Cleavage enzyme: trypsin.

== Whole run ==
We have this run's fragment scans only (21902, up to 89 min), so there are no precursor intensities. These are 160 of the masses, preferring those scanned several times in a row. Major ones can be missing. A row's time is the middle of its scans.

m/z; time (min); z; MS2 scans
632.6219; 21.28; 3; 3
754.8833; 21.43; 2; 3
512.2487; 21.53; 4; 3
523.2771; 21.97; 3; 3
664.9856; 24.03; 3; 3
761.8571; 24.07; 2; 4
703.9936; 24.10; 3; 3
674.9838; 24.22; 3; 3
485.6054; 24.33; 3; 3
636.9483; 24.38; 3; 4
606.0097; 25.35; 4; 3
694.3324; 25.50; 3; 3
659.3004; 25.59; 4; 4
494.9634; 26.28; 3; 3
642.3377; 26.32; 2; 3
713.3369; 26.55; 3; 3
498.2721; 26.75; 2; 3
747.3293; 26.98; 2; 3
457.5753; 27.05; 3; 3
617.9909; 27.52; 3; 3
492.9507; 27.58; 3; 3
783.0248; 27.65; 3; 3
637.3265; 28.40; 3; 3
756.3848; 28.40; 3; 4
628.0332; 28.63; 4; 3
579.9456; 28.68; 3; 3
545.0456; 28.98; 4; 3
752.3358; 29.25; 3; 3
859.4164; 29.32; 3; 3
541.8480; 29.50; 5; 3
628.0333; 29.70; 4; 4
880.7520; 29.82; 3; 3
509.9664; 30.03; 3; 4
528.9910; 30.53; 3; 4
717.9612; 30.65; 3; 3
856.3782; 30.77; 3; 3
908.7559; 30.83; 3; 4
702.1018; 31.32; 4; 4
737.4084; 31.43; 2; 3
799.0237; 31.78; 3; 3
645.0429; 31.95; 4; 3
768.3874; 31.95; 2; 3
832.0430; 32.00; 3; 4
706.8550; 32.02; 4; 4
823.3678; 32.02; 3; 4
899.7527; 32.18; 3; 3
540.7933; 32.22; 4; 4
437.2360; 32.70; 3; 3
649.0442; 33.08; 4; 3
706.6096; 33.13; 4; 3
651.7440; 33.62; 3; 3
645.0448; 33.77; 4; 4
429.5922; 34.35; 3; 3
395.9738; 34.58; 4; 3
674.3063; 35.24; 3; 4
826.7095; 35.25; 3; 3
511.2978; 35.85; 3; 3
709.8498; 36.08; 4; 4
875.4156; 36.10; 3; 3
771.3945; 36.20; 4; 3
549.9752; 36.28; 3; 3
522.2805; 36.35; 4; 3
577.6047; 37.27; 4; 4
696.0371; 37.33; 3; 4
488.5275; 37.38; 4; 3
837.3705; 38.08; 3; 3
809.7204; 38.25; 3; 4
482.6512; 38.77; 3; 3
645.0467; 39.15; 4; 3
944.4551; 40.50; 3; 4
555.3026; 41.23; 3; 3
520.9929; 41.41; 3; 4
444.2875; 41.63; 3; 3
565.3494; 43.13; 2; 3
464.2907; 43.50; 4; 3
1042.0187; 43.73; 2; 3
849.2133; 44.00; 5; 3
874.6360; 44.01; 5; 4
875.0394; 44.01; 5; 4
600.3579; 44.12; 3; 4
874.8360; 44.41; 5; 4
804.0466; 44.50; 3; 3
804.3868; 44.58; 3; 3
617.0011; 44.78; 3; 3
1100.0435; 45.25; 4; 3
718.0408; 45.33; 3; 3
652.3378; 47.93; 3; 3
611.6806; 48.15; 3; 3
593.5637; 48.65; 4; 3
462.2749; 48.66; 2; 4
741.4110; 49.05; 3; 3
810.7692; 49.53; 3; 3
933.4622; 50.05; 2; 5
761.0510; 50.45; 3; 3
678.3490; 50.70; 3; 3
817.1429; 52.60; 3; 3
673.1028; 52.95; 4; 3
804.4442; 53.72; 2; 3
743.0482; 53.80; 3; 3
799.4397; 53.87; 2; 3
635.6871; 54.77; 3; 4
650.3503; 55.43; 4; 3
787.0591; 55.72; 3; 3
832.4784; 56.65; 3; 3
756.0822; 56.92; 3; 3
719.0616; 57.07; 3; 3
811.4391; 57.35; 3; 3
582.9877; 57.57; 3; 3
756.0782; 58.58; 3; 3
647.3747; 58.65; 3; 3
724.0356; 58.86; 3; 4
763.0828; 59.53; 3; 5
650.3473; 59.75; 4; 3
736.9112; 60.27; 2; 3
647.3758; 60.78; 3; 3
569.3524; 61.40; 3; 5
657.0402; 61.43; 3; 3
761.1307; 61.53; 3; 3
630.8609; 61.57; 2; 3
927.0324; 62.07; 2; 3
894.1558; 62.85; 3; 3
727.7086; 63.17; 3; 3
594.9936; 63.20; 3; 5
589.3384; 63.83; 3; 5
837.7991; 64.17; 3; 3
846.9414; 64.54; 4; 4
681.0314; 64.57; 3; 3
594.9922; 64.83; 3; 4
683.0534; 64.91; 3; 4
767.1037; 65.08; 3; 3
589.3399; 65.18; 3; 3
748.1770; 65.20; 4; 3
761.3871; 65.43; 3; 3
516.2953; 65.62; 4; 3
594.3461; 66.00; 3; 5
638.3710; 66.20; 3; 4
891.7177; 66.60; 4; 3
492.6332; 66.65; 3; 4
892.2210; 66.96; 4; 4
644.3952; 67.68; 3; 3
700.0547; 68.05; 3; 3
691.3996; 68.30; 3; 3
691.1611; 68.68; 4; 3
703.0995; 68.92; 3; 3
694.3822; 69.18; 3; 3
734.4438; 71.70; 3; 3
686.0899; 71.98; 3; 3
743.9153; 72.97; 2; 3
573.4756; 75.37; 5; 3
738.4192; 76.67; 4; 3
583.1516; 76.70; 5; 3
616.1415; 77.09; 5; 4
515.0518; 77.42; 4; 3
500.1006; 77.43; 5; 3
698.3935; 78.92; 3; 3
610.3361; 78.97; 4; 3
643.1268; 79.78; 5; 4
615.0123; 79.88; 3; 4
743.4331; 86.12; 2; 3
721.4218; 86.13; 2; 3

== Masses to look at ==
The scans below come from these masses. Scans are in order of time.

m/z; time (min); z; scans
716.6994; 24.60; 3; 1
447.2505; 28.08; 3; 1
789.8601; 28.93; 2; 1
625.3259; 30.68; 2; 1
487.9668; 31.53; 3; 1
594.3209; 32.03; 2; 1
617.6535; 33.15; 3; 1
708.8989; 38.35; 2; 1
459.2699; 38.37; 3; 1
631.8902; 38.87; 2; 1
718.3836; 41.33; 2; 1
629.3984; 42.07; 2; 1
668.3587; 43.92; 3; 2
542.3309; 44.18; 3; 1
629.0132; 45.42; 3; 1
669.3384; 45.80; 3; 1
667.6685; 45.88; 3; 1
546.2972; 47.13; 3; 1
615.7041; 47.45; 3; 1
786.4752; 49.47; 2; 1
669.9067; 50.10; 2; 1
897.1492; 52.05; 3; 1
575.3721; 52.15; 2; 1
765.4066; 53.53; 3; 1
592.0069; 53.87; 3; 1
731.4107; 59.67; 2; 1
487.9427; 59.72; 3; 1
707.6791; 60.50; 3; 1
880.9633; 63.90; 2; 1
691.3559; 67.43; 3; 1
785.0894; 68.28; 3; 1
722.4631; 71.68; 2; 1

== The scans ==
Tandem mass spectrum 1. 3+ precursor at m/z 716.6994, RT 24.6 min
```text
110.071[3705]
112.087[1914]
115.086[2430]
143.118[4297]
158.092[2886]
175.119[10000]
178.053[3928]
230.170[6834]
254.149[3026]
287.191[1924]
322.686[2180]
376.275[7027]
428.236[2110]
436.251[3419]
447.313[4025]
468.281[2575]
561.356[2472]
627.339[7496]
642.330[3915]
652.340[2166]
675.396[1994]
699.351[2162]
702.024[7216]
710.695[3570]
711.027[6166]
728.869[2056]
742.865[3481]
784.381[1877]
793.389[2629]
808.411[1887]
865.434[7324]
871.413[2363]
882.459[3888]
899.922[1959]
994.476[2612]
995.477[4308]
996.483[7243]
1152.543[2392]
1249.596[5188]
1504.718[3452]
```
Best hit: (+229.16)-GNSRPGTPSAEGGSTSSTLR (confident, 99%)
Fragment annotation:
| m/z | ion |
|---|---|
| 175.119 | y1 |
| 627.339 | b4-17 |
| 865.434 | y9 |
| 230.170 | cleaved tag |
| 711.027 | precursor-17^3 |
| 1249.596 | y13 |
| 642.330 | b11^2 |
| 882.459 | b7-17 |
| 710.695 | precursor-18^3 |
| 742.865 | b14^2 |
| 1504.718 | y16 |
| 158.092 | y1-17 |
| 793.389 | b15^2 |
| 994.476 | y10 |
| 1152.543 | y12 |
| 871.413 | b17-18^2 |
| 322.686 | b4^2 |
| 699.351 | b13^2 |
| 287.191 | b1 |
| 112.087 | immonium R-17 |
| 808.411 | y8 |
| 784.381 | b15-18^2 |

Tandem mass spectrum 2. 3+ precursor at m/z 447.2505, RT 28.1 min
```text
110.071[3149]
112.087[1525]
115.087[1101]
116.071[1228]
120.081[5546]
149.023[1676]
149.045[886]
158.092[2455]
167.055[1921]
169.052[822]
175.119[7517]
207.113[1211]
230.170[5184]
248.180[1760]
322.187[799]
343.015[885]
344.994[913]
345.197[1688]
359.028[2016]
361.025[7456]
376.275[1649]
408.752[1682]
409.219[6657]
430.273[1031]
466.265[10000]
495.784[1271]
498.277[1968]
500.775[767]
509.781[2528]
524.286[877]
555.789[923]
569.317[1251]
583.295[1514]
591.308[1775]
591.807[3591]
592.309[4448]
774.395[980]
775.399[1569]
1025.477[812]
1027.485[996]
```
Best hit: (+229.16)-DK(+229.16)NDSFR (confident, 99%)
Fragment annotation:
| m/z | ion |
|---|---|
| 466.265 | b4^2 |
| 175.119 | y1 |
| 409.219 | y3 |
| 120.081 | immonium F |
| 230.170 | cleaved tag |
| 509.781 | b5^2 |
| 158.092 | y1-17 |
| 498.277 | y6^2 |
| 345.197 | b1 |
| 408.752 | b3^2 |
| 112.087 | immonium R-17 |
| 322.187 | y2 |
| 500.775 | b5-18^2 |

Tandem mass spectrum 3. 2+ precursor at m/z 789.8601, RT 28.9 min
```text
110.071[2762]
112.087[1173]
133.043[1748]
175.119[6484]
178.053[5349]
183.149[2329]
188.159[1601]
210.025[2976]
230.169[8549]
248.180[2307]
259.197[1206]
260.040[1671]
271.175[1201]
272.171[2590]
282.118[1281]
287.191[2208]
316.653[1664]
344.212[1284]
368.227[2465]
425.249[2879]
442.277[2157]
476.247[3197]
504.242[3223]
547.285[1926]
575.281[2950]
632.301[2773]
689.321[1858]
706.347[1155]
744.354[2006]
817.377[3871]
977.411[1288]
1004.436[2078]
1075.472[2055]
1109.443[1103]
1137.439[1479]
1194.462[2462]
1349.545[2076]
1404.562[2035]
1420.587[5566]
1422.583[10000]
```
Best hit: (+229.16)-GGC(+57.02)AGGQC(+57.02)C(+57.02)GPLR (confident, 99%)
Fragment annotation:
| m/z | ion |
|---|---|
| 230.169 | cleaved tag |
| 175.119 | y1 |
| 817.377 | b7 |
| 504.242 | b3 |
| 476.247 | a3 |
| 575.281 | b4 |
| 425.249 | y4-17 |
| 632.301 | b5 |
| 368.227 | y3-17 |
| 1194.462 | b10 |
| 287.191 | b1 |
| 442.277 | y4 |
| 1004.436 | y9 |
| 1075.472 | y10 |
| 547.285 | a4 |
| 689.321 | b6 |
| 133.043 | immonium C(cam) |
| 1137.439 | b9 |
| 977.411 | b8 |
| 344.212 | b2 |
| 259.197 | a1 |
| 271.175 | y2-17 |
| 112.087 | immonium R-17 |
| 1109.443 | a9 |

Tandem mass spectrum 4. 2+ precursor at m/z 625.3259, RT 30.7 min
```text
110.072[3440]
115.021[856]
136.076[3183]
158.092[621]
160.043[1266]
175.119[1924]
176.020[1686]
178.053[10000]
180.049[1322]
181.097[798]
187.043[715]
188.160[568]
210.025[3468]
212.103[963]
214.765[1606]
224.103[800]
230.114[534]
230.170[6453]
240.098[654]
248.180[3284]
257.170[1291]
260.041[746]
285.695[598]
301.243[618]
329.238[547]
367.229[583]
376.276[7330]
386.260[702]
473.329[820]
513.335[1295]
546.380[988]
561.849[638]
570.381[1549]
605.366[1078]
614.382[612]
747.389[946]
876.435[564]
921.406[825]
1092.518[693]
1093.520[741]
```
Best hit: (+229.16)-VGMTEEQAR (fairly confident, 90%)
Fragment annotation:
| m/z | ion |
|---|---|
| 230.170 | cleaved tag |
| 175.119 | y1 |
| 747.389 | b5 |
| 921.406 | y8 |
| 386.260 | b2 |
| 158.092 | y1-17 |
| 301.243 | a1 |
| 876.435 | b6 |
| 329.238 | b1 |

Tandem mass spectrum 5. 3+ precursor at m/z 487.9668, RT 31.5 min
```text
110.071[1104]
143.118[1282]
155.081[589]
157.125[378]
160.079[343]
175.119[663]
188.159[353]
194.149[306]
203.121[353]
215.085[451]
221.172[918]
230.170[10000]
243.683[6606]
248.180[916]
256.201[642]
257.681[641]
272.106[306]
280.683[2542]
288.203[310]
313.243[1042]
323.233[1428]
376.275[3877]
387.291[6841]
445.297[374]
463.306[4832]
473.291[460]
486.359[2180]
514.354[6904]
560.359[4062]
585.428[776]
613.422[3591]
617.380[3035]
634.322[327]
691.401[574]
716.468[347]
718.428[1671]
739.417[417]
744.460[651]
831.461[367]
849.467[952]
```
Best hit: (+229.16)-EK(+229.16)EGPSK(+229.16) (fairly confident, 90%)
Fragment annotation:
| m/z | ion |
|---|---|
| 230.170 | cleaved tag |
| 463.306 | y2 |
| 560.359 | y3 |
| 376.275 | y1 |
| 617.380 | y4 |
| 280.683 | y3^2 |
| 445.297 | y2-18 |
| 716.468 | b2 |

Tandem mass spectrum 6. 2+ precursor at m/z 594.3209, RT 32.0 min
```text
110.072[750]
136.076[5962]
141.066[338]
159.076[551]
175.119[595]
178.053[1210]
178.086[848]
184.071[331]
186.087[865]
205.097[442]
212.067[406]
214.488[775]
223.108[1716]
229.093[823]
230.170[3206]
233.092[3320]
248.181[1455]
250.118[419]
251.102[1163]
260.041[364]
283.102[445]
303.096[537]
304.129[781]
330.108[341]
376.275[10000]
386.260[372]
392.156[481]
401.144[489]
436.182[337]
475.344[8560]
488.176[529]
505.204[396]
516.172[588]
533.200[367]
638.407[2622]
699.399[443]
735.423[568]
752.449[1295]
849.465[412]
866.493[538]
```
Best hit: YSANNYVK(+229.16) (fairly confident, 90%)
Fragment annotation:
| m/z | ion |
|---|---|
| 376.275 | y1 |
| 475.344 | y2 |
| 136.076 | immonium Y |
| 233.092 | b2-18 |
| 230.170 | cleaved tag |
| 638.407 | y3 |
| 223.108 | a2 |
| 752.449 | y4 |
| 251.102 | b2 |
| 186.087 | AN internal |
| 229.093 | NN internal |
| 304.129 | b3-18 |
| 735.423 | y4-17 |
| 159.076 | SA internal |
| 866.493 | y5 |
| 392.156 | NNY internal |
| 849.465 | y5-17 |
| 533.200 | b5-17 |
| 141.066 | SA-18 internal |
| 436.182 | b4 |

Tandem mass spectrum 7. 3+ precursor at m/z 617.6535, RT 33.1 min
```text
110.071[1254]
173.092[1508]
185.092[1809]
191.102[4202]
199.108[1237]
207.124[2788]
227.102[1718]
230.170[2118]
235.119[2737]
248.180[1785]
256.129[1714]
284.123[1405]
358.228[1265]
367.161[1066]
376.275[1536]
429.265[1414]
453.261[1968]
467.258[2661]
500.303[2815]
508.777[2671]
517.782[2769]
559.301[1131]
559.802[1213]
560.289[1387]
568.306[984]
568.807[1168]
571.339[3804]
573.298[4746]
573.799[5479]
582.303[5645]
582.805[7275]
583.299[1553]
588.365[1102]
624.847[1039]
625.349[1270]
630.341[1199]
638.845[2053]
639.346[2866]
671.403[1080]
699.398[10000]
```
Best hit: (+229.16)-QAAAQPHTEIPEGTTA (confident, 99%)
Fragment annotation:
| m/z | ion |
|---|---|
| 699.398 | b5 |
| 582.805 | b9^2 isotope |
| 582.303 | b9^2 |
| 573.799 | b9-18^2 isotope |
| 573.298 | b9-18^2 |
| 191.102 | y2 |
| 571.339 | b4 |
| 639.346 | b10^2 isotope |
| 500.303 | b3 |
| 207.124 | PH-28 internal |
| 517.782 | b8^2 |
| 235.119 | PH internal |
| 508.777 | b8-18^2 |
| 467.258 | b7^2 |
| 230.170 | cleaved tag |
| 638.845 | b10^2 |
| 227.102 | PE internal |
| 173.092 | y2-18 |
| 429.265 | b2 |
| 284.123 | PEG internal |
| 358.228 | b1 |
| 110.071 | immonium H |
| 199.108 | PE-28 internal |
| 671.403 | a5 |

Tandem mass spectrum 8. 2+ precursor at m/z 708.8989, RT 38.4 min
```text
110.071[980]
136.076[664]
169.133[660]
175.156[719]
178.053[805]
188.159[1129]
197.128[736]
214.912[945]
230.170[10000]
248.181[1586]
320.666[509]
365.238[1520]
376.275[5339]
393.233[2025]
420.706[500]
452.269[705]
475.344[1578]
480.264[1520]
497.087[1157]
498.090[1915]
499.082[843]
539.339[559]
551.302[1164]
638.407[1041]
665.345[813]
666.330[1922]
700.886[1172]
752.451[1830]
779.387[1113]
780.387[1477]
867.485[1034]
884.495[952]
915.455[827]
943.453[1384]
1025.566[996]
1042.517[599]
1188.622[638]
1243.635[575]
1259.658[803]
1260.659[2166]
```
Against scan 6, the neutral mass is about 229.16 Da heavier. Shared peaks include scan 6's y1, y2, y3 and y4. Moved by the same mass: that scan's b2 to 480.264, b4 to 665.345.
Best hit: (+229.16)-YSANNYVK(+229.16) (confident, 99%)
Fragment annotation:
| m/z | ion |
|---|---|
| 230.170 | cleaved tag |
| 376.275 | y1 |
| 393.233 | b1 |
| 752.451 | y4 |
| 475.344 | y2 |
| 365.238 | a1 |
| 480.264 | b2 |
| 551.302 | b3 |
| 779.387 | b5 |
| 638.407 | y3 |
| 665.345 | b4 |
| 452.269 | a2 |
| 136.076 | immonium Y |

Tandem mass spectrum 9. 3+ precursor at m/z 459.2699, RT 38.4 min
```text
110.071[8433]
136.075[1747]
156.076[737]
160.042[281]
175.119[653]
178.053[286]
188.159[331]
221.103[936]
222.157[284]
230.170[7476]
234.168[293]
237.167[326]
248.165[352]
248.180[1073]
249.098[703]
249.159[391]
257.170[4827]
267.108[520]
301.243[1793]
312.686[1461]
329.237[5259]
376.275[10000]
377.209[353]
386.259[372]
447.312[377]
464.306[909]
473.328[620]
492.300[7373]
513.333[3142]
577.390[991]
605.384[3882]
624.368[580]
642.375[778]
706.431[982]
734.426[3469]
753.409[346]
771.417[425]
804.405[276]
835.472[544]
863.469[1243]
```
Best hit: (+229.16)-VYLEEHK(+229.16) (confident, 99%)
Fragment annotation:
| m/z | ion |
|---|---|
| 376.275 | y1 |
| 110.071 | immonium H |
| 230.170 | cleaved tag |
| 492.300 | b2 |
| 329.237 | b1 |
| 257.170 | y2^2 |
| 605.384 | b3 |
| 734.426 | b4 |
| 513.333 | y2 |
| 301.243 | a1 |
| 136.075 | immonium Y |
| 312.686 | y3-18^2 |
| 863.469 | b5 |
| 577.390 | a3 |
| 706.431 | a4 |
| 464.306 | a2 |
| 642.375 | y3 |
| 249.098 | EH-18 internal |
| 624.368 | y3-18 |
| 835.472 | a5 |
| 267.108 | EH internal |
| 771.417 | y4 |
| 377.209 | y4-18^2 |
| 753.409 | y4-18 |

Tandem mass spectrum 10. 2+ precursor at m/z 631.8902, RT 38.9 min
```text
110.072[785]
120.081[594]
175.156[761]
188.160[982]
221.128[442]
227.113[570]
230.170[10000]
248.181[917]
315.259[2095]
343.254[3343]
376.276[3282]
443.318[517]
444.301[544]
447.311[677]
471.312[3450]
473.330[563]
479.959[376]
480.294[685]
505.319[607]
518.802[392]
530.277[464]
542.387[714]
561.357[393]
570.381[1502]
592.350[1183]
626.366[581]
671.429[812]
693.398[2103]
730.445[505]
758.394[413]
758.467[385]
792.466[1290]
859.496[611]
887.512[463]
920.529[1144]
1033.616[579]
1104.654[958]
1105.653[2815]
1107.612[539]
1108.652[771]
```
Best hit: (+229.16)-LQVTSEK(+229.16) (confident, 99%)
Fragment annotation:
| m/z | ion |
|---|---|
| 230.170 | cleaved tag |
| 471.312 | b2 |
| 343.254 | b1 |
| 376.276 | y1 |
| 693.398 | y4 |
| 315.259 | a1 |
| 570.381 | b3 |
| 792.466 | y5 |
| 592.350 | y3 |
| 920.529 | y6 |
| 671.429 | b4 |
| 542.387 | a3 |
| 505.319 | y2 |
| 443.318 | a2 |
| 887.512 | b6 |
| 758.467 | b5 |

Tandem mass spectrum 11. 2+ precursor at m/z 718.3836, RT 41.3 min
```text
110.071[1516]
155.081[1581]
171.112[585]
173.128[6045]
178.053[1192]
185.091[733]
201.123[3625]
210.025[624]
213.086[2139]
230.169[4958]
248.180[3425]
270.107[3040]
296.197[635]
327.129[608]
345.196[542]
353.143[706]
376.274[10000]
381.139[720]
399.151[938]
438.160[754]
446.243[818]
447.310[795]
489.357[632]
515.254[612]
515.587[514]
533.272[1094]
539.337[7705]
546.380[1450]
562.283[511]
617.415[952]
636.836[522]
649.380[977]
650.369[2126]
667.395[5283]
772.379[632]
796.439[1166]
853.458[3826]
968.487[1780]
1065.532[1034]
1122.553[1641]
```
Best hit: SLIGPDGEQYK(+229.16) (confident, 99%)
Fragment annotation:
| m/z | ion |
|---|---|
| 376.274 | y1 |
| 539.337 | y2 |
| 173.128 | a2 |
| 667.395 | y3 |
| 230.169 | cleaved tag |
| 853.458 | y5 |
| 201.123 | b2 |
| 270.107 | GPD internal |
| 213.086 | PD internal |
| 650.369 | y3-17 |
| 968.487 | y6 |
| 1122.553 | y8 |
| 155.081 | GP internal |
| 796.439 | y4 |
| 533.272 | y7^2 |
| 1065.532 | y7 |
| 649.380 | y3-18 |
| 399.151 | PDGE internal |
| 185.091 | PD-28 internal |
| 296.197 | b3-18 |
| 327.129 | GPDG internal |
| 171.112 | IG internal |

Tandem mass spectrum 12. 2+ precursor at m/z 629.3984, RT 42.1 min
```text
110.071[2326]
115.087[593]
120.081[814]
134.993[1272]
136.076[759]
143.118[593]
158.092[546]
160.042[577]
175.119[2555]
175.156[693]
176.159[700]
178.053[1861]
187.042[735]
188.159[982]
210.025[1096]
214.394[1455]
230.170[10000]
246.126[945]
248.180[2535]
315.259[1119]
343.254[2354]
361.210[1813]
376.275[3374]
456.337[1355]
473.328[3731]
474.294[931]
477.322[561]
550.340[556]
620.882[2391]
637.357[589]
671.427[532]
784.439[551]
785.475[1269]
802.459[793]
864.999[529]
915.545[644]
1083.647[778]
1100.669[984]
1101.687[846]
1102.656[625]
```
Best hit: (+229.16)-LLTNNPK(+229.16) (confident, 99%)
Fragment annotation:
| m/z | ion |
|---|---|
| 230.170 | cleaved tag |
| 473.328 | y2 |
| 376.275 | y1 |
| 620.882 | precursor-17^2 |
| 343.254 | b1 |
| 456.337 | b2 |
| 785.475 | b5 |
| 315.259 | a1 |
| 802.459 | y5 |
| 915.545 | y6 |
| 671.427 | b4 |

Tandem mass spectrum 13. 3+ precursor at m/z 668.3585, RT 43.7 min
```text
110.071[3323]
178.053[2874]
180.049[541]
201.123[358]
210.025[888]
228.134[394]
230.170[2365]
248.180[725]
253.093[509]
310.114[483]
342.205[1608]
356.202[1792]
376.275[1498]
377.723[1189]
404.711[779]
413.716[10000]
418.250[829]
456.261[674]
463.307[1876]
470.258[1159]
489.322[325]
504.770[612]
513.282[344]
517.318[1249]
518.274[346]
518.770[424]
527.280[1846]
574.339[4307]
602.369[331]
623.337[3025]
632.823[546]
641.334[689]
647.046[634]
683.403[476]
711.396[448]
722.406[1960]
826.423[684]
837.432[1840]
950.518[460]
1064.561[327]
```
Best hit: (+229.16)-STVGHDLNLDVC(+57.02)SK(+229.16) (confident, 99%)
Fragment annotation:
| m/z | ion |
|---|---|
| 413.716 | b6^2 |
| 574.339 | b4 |
| 110.071 | immonium H |
| 623.337 | y3 |
| 230.170 | cleaved tag |
| 722.406 | y4 |
| 463.307 | y2 |
| 527.280 | b8^2 |
| 837.432 | y5 |
| 356.202 | b5^2 |
| 376.275 | y1 |
| 517.318 | b3 |
| 470.258 | b7^2 |
| 418.250 | b2 |
| 404.711 | b6-18^2 |
| 641.334 | b10^2 |
| 826.423 | b6 |
| 632.823 | b10-17^2 |
| 253.093 | HD internal |
| 310.114 | GHD internal |
| 683.403 | a5 |
| 950.518 | y6 |
| 711.396 | b5 |
| 518.770 | b8-17^2 |
| 228.134 | LN internal |
| 201.123 | TV internal |
| 518.274 | b8-18^2 |
| 1064.561 | y7 |
| 489.322 | a3 |

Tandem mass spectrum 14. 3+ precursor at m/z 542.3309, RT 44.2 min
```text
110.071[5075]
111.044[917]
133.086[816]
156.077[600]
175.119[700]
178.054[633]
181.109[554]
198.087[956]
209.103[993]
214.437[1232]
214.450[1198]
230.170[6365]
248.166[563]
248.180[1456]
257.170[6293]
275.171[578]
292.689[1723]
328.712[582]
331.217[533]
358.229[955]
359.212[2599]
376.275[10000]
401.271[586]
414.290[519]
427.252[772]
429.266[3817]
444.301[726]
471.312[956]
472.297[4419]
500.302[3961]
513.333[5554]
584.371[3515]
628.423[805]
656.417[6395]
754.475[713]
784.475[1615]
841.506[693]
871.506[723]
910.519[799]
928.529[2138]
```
Best hit: (+229.16)-ELALQSGLAHK(+229.16) (confident, 99%)
Fragment annotation:
| m/z | ion |
|---|---|
| 376.275 | y1 |
| 656.417 | b4 |
| 230.170 | cleaved tag |
| 257.170 | y2^2 |
| 513.333 | y2 |
| 110.071 | immonium H |
| 472.297 | b2 |
| 584.371 | y3 |
| 359.212 | b1 |
| 928.529 | b7 |
| 292.689 | y3^2 |
| 784.475 | b5 |
| 209.103 | AH internal |
| 628.423 | a4 |
| 910.519 | b7-18 |
| 444.301 | a2 |
| 871.506 | b6 |
| 754.475 | y5 |
| 841.506 | y6 |
| 181.109 | AH-28 internal |
| 331.217 | a1 |

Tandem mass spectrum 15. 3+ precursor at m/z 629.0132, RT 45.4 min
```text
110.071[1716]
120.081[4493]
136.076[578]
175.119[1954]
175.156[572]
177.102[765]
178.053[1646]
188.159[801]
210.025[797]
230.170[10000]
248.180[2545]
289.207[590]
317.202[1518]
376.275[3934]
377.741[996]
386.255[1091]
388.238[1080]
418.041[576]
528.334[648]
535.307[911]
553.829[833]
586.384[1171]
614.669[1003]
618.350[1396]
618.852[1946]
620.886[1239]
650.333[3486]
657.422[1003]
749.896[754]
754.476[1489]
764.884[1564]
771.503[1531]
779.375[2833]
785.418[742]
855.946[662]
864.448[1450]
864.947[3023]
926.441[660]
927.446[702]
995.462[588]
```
Best hit: (+229.16)-SAFDEFSTPAARK(+229.16) (confident, 99%)
Fragment annotation:
| m/z | ion |
|---|---|
| 230.170 | cleaved tag |
| 120.081 | immonium F |
| 376.275 | y1 |
| 650.333 | b4 |
| 779.375 | b5 |
| 618.852 | y9^2 isotope |
| 771.503 | y5 |
| 317.202 | b1 |
| 754.476 | y5-17 |
| 618.350 | y9^2 |
| 586.384 | y3-17 |
| 386.255 | y5^2 |
| 388.238 | b2 |
| 657.422 | y4-17 |
| 377.741 | y5-17^2 |
| 535.307 | b3 |
| 553.829 | y8^2 |
| 927.446 | b6 isotope |
| 926.441 | b6 |
| 289.207 | a1 |
| 995.462 | b7-18 |

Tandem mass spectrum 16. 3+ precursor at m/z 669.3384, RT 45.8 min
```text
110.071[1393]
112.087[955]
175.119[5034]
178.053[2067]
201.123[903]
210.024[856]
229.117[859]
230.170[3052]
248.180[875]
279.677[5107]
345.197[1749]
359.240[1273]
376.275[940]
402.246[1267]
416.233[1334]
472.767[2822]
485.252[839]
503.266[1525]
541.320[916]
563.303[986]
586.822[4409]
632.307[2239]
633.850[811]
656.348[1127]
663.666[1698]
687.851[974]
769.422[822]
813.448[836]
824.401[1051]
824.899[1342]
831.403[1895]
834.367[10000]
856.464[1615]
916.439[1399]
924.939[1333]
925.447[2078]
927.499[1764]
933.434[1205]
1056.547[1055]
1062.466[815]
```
Best hit: (+229.16)-DASESDVEASLDRLNR (confident, 99%)
Fragment annotation:
| m/z | ion |
|---|---|
| 834.367 | b6 |
| 279.677 | y4^2 |
| 175.119 | y1 |
| 586.822 | y10^2 |
| 230.170 | cleaved tag |
| 472.767 | y8^2 |
| 632.307 | b4 |
| 831.403 | y15^2 |
| 927.499 | y8-17 |
| 345.197 | b1 |
| 663.666 | precursor-17^3 |
| 856.464 | y7-17 |
| 503.266 | b3 |
| 916.439 | b15^2 |
| 416.233 | b2 |
| 402.246 | y3 |
| 933.434 | b7 |
| 656.348 | y5-17 |
| 1056.547 | y9-17 |
| 687.851 | y12^2 |
| 112.087 | immonium R-17 |
| 541.320 | y4-17 |
| 201.123 | SL internal |
| 229.117 | VE internal |
| 485.252 | b3-18 |

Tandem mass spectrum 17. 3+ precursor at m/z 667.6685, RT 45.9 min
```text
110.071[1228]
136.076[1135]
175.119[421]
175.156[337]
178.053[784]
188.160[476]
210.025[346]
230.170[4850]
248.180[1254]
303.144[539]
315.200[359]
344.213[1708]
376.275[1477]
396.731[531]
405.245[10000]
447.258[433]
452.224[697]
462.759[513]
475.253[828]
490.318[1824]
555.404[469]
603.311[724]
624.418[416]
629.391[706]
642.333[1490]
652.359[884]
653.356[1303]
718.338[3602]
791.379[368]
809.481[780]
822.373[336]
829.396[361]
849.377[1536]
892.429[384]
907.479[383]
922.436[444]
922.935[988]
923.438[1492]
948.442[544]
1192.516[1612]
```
Best hit: (+229.16)-NMQDMVEDYRNK(+229.16) (confident, 99%)
Fragment annotation:
| m/z | ion |
|---|---|
| 405.245 | y4^2 |
| 230.170 | cleaved tag |
| 718.338 | b4 |
| 490.318 | y2 |
| 344.213 | b1 |
| 1192.516 | b8 |
| 849.377 | b5 |
| 642.333 | y8^2 |
| 376.275 | y1 |
| 136.076 | immonium Y |
| 475.253 | b2 |
| 809.481 | y4 |
| 603.311 | b3 |
| 629.391 | y3-17 |
| 948.442 | b6 |
| 396.731 | y4-17^2 |
| 462.759 | y5^2 |
| 447.258 | a2 |
| 907.479 | y5-17 |
| 829.396 | y11^2 |
| 315.200 | y3-17^2 |

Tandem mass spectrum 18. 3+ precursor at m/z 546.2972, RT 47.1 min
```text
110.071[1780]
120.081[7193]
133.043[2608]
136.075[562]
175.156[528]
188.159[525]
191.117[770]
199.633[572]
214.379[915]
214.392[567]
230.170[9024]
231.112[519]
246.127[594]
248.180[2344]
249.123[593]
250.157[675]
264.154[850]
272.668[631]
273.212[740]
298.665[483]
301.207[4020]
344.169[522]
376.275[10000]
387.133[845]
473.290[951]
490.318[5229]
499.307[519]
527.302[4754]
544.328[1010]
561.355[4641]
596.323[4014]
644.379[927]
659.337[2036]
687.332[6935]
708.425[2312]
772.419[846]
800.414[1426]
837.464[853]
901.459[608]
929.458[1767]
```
Best hit: (+229.16)-APEC(+57.02)IEFANK(+229.16) (confident, 99%)
Fragment annotation:
| m/z | ion |
|---|---|
| 376.275 | y1 |
| 230.170 | cleaved tag |
| 120.081 | immonium F |
| 687.332 | b4 |
| 490.318 | y2 |
| 527.302 | b3 |
| 561.355 | y3 |
| 301.207 | b1 |
| 133.043 | immonium C(cam) |
| 708.425 | y4 |
| 659.337 | a4 |
| 929.458 | b6 |
| 800.414 | b5 |
| 544.328 | y3-17 |
| 473.290 | y2-17 |
| 837.464 | y5 |
| 772.419 | a5 |
| 387.133 | PEC(+57.02) internal |
| 273.212 | a1 |
| 272.668 | y3-17^2 |
| 901.459 | a6 |
| 499.307 | a3 |

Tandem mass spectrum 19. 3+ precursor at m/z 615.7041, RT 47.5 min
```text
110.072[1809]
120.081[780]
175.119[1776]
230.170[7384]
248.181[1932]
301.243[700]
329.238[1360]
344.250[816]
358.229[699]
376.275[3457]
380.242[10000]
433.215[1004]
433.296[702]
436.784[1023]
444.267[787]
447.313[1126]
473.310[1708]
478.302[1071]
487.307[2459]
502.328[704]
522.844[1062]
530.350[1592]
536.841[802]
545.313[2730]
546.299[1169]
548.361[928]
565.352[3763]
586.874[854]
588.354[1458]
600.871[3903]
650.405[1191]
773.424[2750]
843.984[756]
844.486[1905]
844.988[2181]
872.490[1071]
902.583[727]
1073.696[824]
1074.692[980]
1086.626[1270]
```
Best hit: (+229.16)-K(+229.16)GDLTVGAVLSGNR (confident, 99%)
Fragment annotation:
| m/z | ion |
|---|---|
| 380.242 | b3^2 |
| 230.170 | cleaved tag |
| 600.871 | b8^2 |
| 565.352 | b7^2 |
| 773.424 | y8 |
| 487.307 | b5^2 |
| 175.119 | y1 |
| 1086.626 | y11 |
| 650.405 | b9^2 |
| 546.299 | y5 |
| 478.302 | b5-18^2 |
| 872.490 | y9 |
| 436.784 | b4^2 |
| 433.215 | y4 |
| 536.841 | b6^2 |

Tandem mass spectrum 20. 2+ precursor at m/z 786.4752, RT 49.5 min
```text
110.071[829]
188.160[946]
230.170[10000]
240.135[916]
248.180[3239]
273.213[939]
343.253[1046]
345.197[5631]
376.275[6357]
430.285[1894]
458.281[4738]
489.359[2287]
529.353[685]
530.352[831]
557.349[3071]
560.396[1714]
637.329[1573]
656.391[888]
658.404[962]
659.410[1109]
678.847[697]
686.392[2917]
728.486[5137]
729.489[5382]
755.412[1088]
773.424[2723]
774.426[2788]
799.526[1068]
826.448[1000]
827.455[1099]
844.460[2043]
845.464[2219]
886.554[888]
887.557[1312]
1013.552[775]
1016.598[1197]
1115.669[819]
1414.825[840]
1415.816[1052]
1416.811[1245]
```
Best hit: (+229.16)-DLVESAPAALK(+229.16) (confident, 99%)
Fragment annotation:
| m/z | ion |
|---|---|
| 230.170 | cleaved tag |
| 376.275 | y1 |
| 345.197 | b1 |
| 728.486 | y5 |
| 458.281 | b2 |
| 557.349 | b3 |
| 686.392 | b4 |
| 773.424 | b5 |
| 489.359 | y2 |
| 845.464 | b6 isotope |
| 844.460 | b6 |
| 430.285 | a2 |
| 560.396 | y3 |
| 755.412 | b5-18 |
| 799.526 | y6 |
| 826.448 | b6-18 |
| 240.135 | APA internal |
| 886.554 | y7 |
| 529.353 | a3 |

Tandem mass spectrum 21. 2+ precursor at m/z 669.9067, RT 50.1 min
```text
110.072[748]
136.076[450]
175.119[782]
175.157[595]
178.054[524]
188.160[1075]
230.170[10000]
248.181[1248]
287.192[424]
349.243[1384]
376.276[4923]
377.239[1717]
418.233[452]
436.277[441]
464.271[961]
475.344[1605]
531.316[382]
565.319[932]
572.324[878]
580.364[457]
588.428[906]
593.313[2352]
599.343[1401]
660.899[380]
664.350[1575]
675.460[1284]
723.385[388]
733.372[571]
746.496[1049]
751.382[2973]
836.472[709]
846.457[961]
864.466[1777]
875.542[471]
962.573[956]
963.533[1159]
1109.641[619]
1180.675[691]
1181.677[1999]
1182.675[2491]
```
Best hit: (+229.16)-FSEASLVK(+229.16) (confident, 99%)
Fragment annotation:
| m/z | ion |
|---|---|
| 230.170 | cleaved tag |
| 376.276 | y1 |
| 751.382 | b5 |
| 593.313 | b3 |
| 864.466 | b6 |
| 377.239 | b1 |
| 475.344 | y2 |
| 664.350 | b4 |
| 349.243 | a1 |
| 675.460 | y4 |
| 963.533 | b7 |
| 746.496 | y5 |
| 464.271 | b2 |
| 846.457 | b6-18 |
| 962.573 | y7 |
| 565.319 | a3 |
| 588.428 | y3 |
| 836.472 | a6 |
| 733.372 | b5-18 |
| 875.542 | y6 |
| 436.277 | a2 |
| 723.385 | a5 |
| 660.899 | precursor-18^2 |

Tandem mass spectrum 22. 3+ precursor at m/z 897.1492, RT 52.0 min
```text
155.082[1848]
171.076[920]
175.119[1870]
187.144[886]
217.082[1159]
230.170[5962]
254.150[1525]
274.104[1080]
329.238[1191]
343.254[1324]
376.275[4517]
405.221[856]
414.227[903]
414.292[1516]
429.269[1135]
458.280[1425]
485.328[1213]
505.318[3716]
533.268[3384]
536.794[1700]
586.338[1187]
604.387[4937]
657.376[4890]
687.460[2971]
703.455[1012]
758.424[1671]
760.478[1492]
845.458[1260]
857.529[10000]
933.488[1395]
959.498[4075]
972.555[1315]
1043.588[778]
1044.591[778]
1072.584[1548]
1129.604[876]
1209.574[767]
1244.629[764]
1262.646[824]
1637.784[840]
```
Best hit: (+229.16)-IAAGDTSNLGDTSTLADPGVVEK(+229.16) (confident, 99%)
Fragment annotation:
| m/z | ion |
|---|---|
| 857.529 | y6 |
| 230.170 | cleaved tag |
| 604.387 | y3 |
| 657.376 | b5 |
| 376.275 | y1 |
| 959.498 | b8 |
| 505.318 | y2 |
| 155.082 | PG internal |
| 758.424 | b6 |
| 1072.584 | b9 |
| 254.150 | PGV internal |
| 414.292 | b2 |
| 760.478 | y5 |
| 343.254 | b1 |
| 972.555 | y7 |
| 845.458 | b7 |
| 485.328 | b3 |
| 217.082 | DT internal |
| 429.269 | y6^2 |
| 274.104 | GDT internal |
| 703.455 | y4 |
| 1129.604 | b10 |
| 1044.591 | a9 |
| 1043.588 | y8 |
| 1244.629 | b11 |
Looks chimeric with: (+229.16)-VEQAFELTDASAER (2+), giving y1 175.119, b2 458.280, y5 533.268, b3 586.338, b6 933.488, y11 1209.574, b9 1262.646

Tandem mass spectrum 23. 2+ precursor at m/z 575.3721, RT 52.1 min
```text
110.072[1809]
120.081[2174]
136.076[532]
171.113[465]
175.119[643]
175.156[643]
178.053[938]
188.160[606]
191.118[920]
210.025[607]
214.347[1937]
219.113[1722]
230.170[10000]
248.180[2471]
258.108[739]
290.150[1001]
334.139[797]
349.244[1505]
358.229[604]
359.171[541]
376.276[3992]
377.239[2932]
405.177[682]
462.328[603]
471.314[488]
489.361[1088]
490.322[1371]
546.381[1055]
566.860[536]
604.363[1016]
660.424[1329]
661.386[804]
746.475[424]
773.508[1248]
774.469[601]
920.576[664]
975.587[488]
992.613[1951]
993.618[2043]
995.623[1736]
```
Best hit: (+229.16)-FIGGGLK(+229.16) (confident, 99%)
Fragment annotation:
| m/z | ion |
|---|---|
| 230.170 | cleaved tag |
| 376.276 | y1 |
| 377.239 | b1 |
| 120.081 | immonium F |
| 349.244 | a1 |
| 490.322 | b2 |
| 660.424 | y5 |
| 773.508 | y6 |
| 489.361 | y2 |
| 546.381 | y3 |
| 604.363 | b4 |
| 661.386 | b5 |
| 462.328 | a2 |
| 774.469 | b6 |
| 566.860 | precursor-17^2 |
| 746.475 | a6 |

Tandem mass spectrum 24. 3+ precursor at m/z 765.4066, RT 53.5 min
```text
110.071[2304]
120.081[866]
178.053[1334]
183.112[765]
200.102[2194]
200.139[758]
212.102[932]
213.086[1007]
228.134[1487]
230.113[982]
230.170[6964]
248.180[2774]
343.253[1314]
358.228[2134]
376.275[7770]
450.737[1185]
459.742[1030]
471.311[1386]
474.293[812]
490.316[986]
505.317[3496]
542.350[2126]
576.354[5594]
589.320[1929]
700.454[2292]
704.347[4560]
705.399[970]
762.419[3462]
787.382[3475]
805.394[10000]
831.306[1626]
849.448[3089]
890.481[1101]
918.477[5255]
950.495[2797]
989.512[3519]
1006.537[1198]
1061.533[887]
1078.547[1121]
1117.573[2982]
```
Best hit: (+229.16)-LMDDTIAQVQTSGEAEK(+229.16) (confident, 99%)
Fragment annotation:
| m/z | ion |
|---|---|
| 805.394 | b5 |
| 376.275 | y1 |
| 230.170 | cleaved tag |
| 576.354 | y3 |
| 918.477 | b6 |
| 704.347 | b4 |
| 989.512 | b7 |
| 505.317 | y2 |
| 787.382 | b5-18 |
| 762.419 | y5 |
| 849.448 | y6 |
| 1117.573 | b8 |
| 950.495 | y7 |
| 200.102 | AQ internal |
| 589.320 | b3 |
| 228.134 | QV internal |
| 343.253 | b1 |
| 1078.547 | y8 |
| 890.481 | a6 |
| 230.113 | QT internal |
| 705.399 | y4 |
| 212.102 | QT-18 internal |
| 1061.533 | y8-17 |
| 474.293 | b2 |
| 200.139 | QV-28 internal |

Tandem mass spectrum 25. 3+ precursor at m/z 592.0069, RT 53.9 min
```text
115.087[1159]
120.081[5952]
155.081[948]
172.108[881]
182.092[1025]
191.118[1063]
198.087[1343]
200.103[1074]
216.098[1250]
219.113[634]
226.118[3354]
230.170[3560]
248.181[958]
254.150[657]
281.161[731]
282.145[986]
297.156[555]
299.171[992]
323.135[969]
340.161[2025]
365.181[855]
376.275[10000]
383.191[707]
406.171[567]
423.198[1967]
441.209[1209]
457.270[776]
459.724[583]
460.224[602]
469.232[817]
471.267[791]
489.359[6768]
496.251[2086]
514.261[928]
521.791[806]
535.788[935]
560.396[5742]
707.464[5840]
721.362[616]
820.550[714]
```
Best hit: QAVTNPQNTLFAIK(+229.16) (confident, 99%)
Fragment annotation:
| m/z | ion |
|---|---|
| 376.275 | y1 |
| 489.359 | y2 |
| 120.081 | immonium F |
| 707.464 | y4 |
| 560.396 | y3 |
| 230.170 | cleaved tag |
| 226.118 | PQ internal |
| 496.251 | b5-18 |
| 340.161 | NPQ internal |
| 198.087 | TN-18 internal |
| 216.098 | TN internal |
| 441.209 | TNPQ internal |
| 200.103 | b2 |
| 191.118 | FA-28 internal |
| 182.092 | b2-18 |
| 299.171 | b3 |
| 282.145 | b3-17 |
| 514.261 | b5 |
| 172.108 | a2 |
| 281.161 | b3-18 |
| 820.550 | y5 |
| 383.191 | b4-17 |
| 219.113 | FA internal |
| 721.362 | b7-18 |

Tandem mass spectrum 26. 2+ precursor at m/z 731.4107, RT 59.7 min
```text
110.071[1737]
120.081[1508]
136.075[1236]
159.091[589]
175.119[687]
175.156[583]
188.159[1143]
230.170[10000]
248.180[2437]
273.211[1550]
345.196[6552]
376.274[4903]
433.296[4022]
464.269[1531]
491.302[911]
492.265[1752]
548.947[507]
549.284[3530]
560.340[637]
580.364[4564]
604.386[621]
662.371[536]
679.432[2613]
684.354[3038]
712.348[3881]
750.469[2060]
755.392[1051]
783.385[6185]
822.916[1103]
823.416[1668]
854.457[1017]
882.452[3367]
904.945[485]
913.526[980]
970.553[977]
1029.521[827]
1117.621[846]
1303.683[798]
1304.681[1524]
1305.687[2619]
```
Best hit: (+229.16)-DFGYAVFGK(+229.16) (confident, 99%)
Fragment annotation:
| m/z | ion |
|---|---|
| 230.170 | cleaved tag |
| 345.196 | b1 |
| 783.385 | b5 |
| 376.274 | y1 |
| 580.364 | y3 |
| 433.296 | y2 |
| 712.348 | b4 |
| 549.284 | b3 |
| 882.452 | b6 |
| 684.354 | a4 |
| 679.432 | y4 |
| 750.469 | y5 |
| 492.265 | b2 |
| 464.269 | a2 |
| 120.081 | immonium F |
| 136.075 | immonium Y |
| 755.392 | a5 |
| 854.457 | a6 |
| 913.526 | y6 |
| 970.553 | y7 |
| 1117.621 | y8 |
| 1029.521 | b7 |

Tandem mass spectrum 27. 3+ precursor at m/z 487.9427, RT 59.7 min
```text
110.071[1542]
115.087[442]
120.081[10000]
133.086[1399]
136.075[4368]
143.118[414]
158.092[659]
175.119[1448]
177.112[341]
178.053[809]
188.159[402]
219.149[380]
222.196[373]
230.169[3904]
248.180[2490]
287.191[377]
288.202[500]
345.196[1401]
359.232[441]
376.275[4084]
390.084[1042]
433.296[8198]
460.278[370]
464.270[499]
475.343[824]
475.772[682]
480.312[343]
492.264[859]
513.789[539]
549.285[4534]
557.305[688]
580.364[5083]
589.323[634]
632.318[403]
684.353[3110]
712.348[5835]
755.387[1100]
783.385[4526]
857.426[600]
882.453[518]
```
Same neutral mass as scan 26, in a different charge state and at about the same time. The peaks in common include that scan's b2, b3, b4, b5, b6, y1, y2 and y3.
Best hit: (+229.16)-DFGYAVFGK(+229.16) (confident, 99%)
Fragment annotation:
| m/z | ion |
|---|---|
| 120.081 | immonium F |
| 433.296 | y2 |
| 712.348 | b4 |
| 580.364 | y3 |
| 549.285 | b3 |
| 783.385 | b5 |
| 136.075 | immonium Y |
| 376.275 | y1 |
| 230.169 | cleaved tag |
| 684.353 | a4 |
| 345.196 | b1 |
| 755.387 | a5 |
| 492.264 | b2 |
| 882.453 | b6 |
| 464.270 | a2 |

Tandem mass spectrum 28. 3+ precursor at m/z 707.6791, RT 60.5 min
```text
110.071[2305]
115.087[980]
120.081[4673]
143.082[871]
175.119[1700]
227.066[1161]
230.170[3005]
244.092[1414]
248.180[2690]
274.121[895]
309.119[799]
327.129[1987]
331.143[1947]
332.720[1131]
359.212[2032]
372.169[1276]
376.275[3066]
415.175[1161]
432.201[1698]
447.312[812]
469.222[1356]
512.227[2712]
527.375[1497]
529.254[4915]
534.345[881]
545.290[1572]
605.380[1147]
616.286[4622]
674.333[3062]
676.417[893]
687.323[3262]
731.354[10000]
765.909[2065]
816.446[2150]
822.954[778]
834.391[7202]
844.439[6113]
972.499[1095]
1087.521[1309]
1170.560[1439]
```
Best hit: (+229.16)-EWEGLQDTVFASPPC(+57.02)R (confident, 99%)
Fragment annotation:
| m/z | ion |
|---|---|
| 731.354 | b4 |
| 834.391 | y7 |
| 844.439 | b5 |
| 529.254 | y4 |
| 120.081 | immonium F |
| 616.286 | y5 |
| 687.323 | y6 |
| 674.333 | b3 |
| 230.170 | cleaved tag |
| 512.227 | y4-17 |
| 816.446 | a5 |
| 359.212 | b1 |
| 175.119 | y1 |
| 432.201 | y3 |
| 545.290 | b2 |
| 1170.560 | b8-18 |
| 244.092 | QD internal |
| 1087.521 | b7 |
| 415.175 | y3-17 |
| 972.499 | b6 |

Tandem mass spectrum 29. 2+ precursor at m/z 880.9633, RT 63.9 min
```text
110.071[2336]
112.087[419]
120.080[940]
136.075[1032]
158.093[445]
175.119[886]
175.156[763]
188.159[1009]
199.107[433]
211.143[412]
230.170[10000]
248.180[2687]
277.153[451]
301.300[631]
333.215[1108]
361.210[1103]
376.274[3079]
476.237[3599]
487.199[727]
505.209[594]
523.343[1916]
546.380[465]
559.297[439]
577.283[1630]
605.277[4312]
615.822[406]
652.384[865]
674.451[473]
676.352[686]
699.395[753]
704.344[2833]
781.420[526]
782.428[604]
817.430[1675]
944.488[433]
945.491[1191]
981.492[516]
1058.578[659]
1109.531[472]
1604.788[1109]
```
Best hit: (+229.16)-MDEVIYEEFK(+229.16) (confident, 99%)
Fragment annotation:
| m/z | ion |
|---|---|
| 230.170 | cleaved tag |
| 605.277 | b3 |
| 476.237 | b2 |
| 376.274 | y1 |
| 704.344 | b4 |
| 523.343 | y2 |
| 817.430 | b5 |
| 577.283 | a3 |
| 333.215 | a1 |
| 361.210 | b1 |
| 136.075 | immonium Y |
| 120.080 | immonium F |
| 652.384 | y3 |
| 676.352 | a4 |
| 781.420 | y4 |
| 1109.531 | b7 |
| 277.153 | IY internal |
| 944.488 | y5 |

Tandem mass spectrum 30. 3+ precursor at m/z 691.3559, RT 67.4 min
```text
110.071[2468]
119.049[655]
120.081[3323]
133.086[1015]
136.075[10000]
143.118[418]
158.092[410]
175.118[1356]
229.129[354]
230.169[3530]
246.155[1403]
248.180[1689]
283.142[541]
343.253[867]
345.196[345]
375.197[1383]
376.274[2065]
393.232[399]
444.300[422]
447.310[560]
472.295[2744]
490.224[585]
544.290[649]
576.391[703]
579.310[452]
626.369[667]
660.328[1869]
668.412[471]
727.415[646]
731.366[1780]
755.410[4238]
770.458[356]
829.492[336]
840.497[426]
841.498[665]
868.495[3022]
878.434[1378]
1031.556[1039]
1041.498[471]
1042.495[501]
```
Best hit: (+229.16)-LEPGELYYFAGIDEAR (confident, 99%)
Fragment annotation:
| m/z | ion |
|---|---|
| 136.075 | immonium Y |
| 755.410 | b5 |
| 230.169 | cleaved tag |
| 120.081 | immonium F |
| 868.495 | b6 |
| 472.295 | b2 |
| 660.328 | y6 |
| 731.366 | y7 |
| 246.155 | y2 |
| 375.197 | y3 |
| 878.434 | y8 |
| 175.118 | y1 |
| 1031.556 | b7 |
| 343.253 | b1 |
| 626.369 | b4 |
| 727.415 | a5 |
| 490.224 | y4 |
| 1042.495 | y9 isotope |
| 1041.498 | y9 |
| 840.497 | a6 |
| 444.300 | a2 |
| 158.092 | y1-17 |
| 229.129 | y2-17 |

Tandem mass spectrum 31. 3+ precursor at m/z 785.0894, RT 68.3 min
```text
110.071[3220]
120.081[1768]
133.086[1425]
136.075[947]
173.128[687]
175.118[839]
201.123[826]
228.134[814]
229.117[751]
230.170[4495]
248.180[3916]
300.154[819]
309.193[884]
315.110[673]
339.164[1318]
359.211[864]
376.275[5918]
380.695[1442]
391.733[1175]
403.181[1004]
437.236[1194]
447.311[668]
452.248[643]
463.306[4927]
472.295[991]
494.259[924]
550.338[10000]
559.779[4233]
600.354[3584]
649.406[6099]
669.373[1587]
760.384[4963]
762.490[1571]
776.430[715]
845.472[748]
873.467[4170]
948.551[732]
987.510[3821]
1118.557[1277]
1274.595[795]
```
Best hit: (+229.16)-ELQC(+57.02)INMSSLDALVSSK(+229.16) (confident, 99%)
Fragment annotation:
| m/z | ion |
|---|---|
| 550.338 | y3 |
| 649.406 | y4 |
| 376.275 | y1 |
| 760.384 | b4 |
| 463.306 | y2 |
| 230.170 | cleaved tag |
| 873.467 | b5 |
| 987.510 | b6 |
| 600.354 | b3 |
| 762.490 | y5 |
| 1118.557 | b7 |
| 403.181 | SSLD internal |
| 472.295 | b2 |
| 359.211 | b1 |
| 201.123 | SL internal |
| 300.154 | LDA internal |
| 228.134 | IN internal |
| 1274.595 | b9-18 |
| 229.117 | LD internal |
| 845.472 | a5 |
| 948.551 | y7 |
| 173.128 | SL-28 internal |

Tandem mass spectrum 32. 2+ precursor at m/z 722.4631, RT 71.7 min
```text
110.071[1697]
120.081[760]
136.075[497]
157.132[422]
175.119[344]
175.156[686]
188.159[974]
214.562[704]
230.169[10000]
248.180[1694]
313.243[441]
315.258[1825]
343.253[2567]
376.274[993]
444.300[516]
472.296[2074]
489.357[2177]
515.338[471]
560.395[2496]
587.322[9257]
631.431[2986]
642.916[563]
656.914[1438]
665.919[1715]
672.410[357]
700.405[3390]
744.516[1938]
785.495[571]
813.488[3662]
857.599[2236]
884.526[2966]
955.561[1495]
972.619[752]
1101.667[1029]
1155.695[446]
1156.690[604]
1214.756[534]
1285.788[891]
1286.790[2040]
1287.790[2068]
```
Best hit: (+229.16)-LEDLLAAK(+229.16)L (confident, 99%)
Fragment annotation:
| m/z | ion |
|---|---|
| 230.169 | cleaved tag |
| 587.322 | b3 |
| 813.488 | b5 |
| 700.405 | b4 |
| 631.431 | y4 |
| 884.526 | b6 |
| 343.253 | b1 |
| 560.395 | y3 |
| 857.599 | y6 |
| 489.357 | y2 |
| 472.296 | b2 |
| 744.516 | y5 |
| 315.258 | a1 |
| 955.561 | b7 |
| 656.914 | b8^2 |
| 1101.667 | y8 |
| 972.619 | y7 |
| 785.495 | a5 |
| 444.300 | a2 |
| 672.410 | a4 |

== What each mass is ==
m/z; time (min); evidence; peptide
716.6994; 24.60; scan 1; (+229.16)-GNSRPGTPSAEGGSTSSTLR
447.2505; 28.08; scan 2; (+229.16)-DK(+229.16)NDSFR
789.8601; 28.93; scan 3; (+229.16)-GGC(+57.02)AGGQC(+57.02)C(+57.02)GPLR
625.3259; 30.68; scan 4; (+229.16)-VGMTEEQAR
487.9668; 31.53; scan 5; (+229.16)-EK(+229.16)EGPSK(+229.16)
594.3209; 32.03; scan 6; YSANNYVK(+229.16)
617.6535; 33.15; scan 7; (+229.16)-QAAAQPHTEIPEGTTA
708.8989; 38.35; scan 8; (+229.16)-YSANNYVK(+229.16)
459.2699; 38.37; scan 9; (+229.16)-VYLEEHK(+229.16)
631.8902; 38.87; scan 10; (+229.16)-LQVTSEK(+229.16)
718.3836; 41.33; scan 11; SLIGPDGEQYK(+229.16)
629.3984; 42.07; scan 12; (+229.16)-LLTNNPK(+229.16)
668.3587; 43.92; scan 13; (+229.16)-STVGHDLNLDVC(+57.02)SK(+229.16)
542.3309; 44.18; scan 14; (+229.16)-ELALQSGLAHK(+229.16)
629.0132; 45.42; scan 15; (+229.16)-SAFDEFSTPAARK(+229.16)
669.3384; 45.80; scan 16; (+229.16)-DASESDVEASLDRLNR
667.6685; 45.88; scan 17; (+229.16)-NMQDMVEDYRNK(+229.16)
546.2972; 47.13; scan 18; (+229.16)-APEC(+57.02)IEFANK(+229.16)
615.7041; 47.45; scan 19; (+229.16)-K(+229.16)GDLTVGAVLSGNR
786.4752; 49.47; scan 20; (+229.16)-DLVESAPAALK(+229.16)
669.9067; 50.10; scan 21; (+229.16)-FSEASLVK(+229.16)
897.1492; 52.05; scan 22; (+229.16)-IAAGDTSNLGDTSTLADPGVVEK(+229.16)
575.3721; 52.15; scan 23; (+229.16)-FIGGGLK(+229.16)
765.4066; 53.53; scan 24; (+229.16)-LMDDTIAQVQTSGEAEK(+229.16)
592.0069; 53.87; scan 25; QAVTNPQNTLFAIK(+229.16)
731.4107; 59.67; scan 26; (+229.16)-DFGYAVFGK(+229.16)
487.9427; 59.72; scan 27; (+229.16)-DFGYAVFGK(+229.16)
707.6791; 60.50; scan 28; (+229.16)-EWEGLQDTVFASPPC(+57.02)R
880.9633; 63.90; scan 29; (+229.16)-MDEVIYEEFK(+229.16)
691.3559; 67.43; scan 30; (+229.16)-LEPGELYYFAGIDEAR
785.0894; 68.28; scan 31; (+229.16)-ELQC(+57.02)INMSSLDALVSSK(+229.16)
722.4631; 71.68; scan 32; (+229.16)-LEDLLAAK(+229.16)L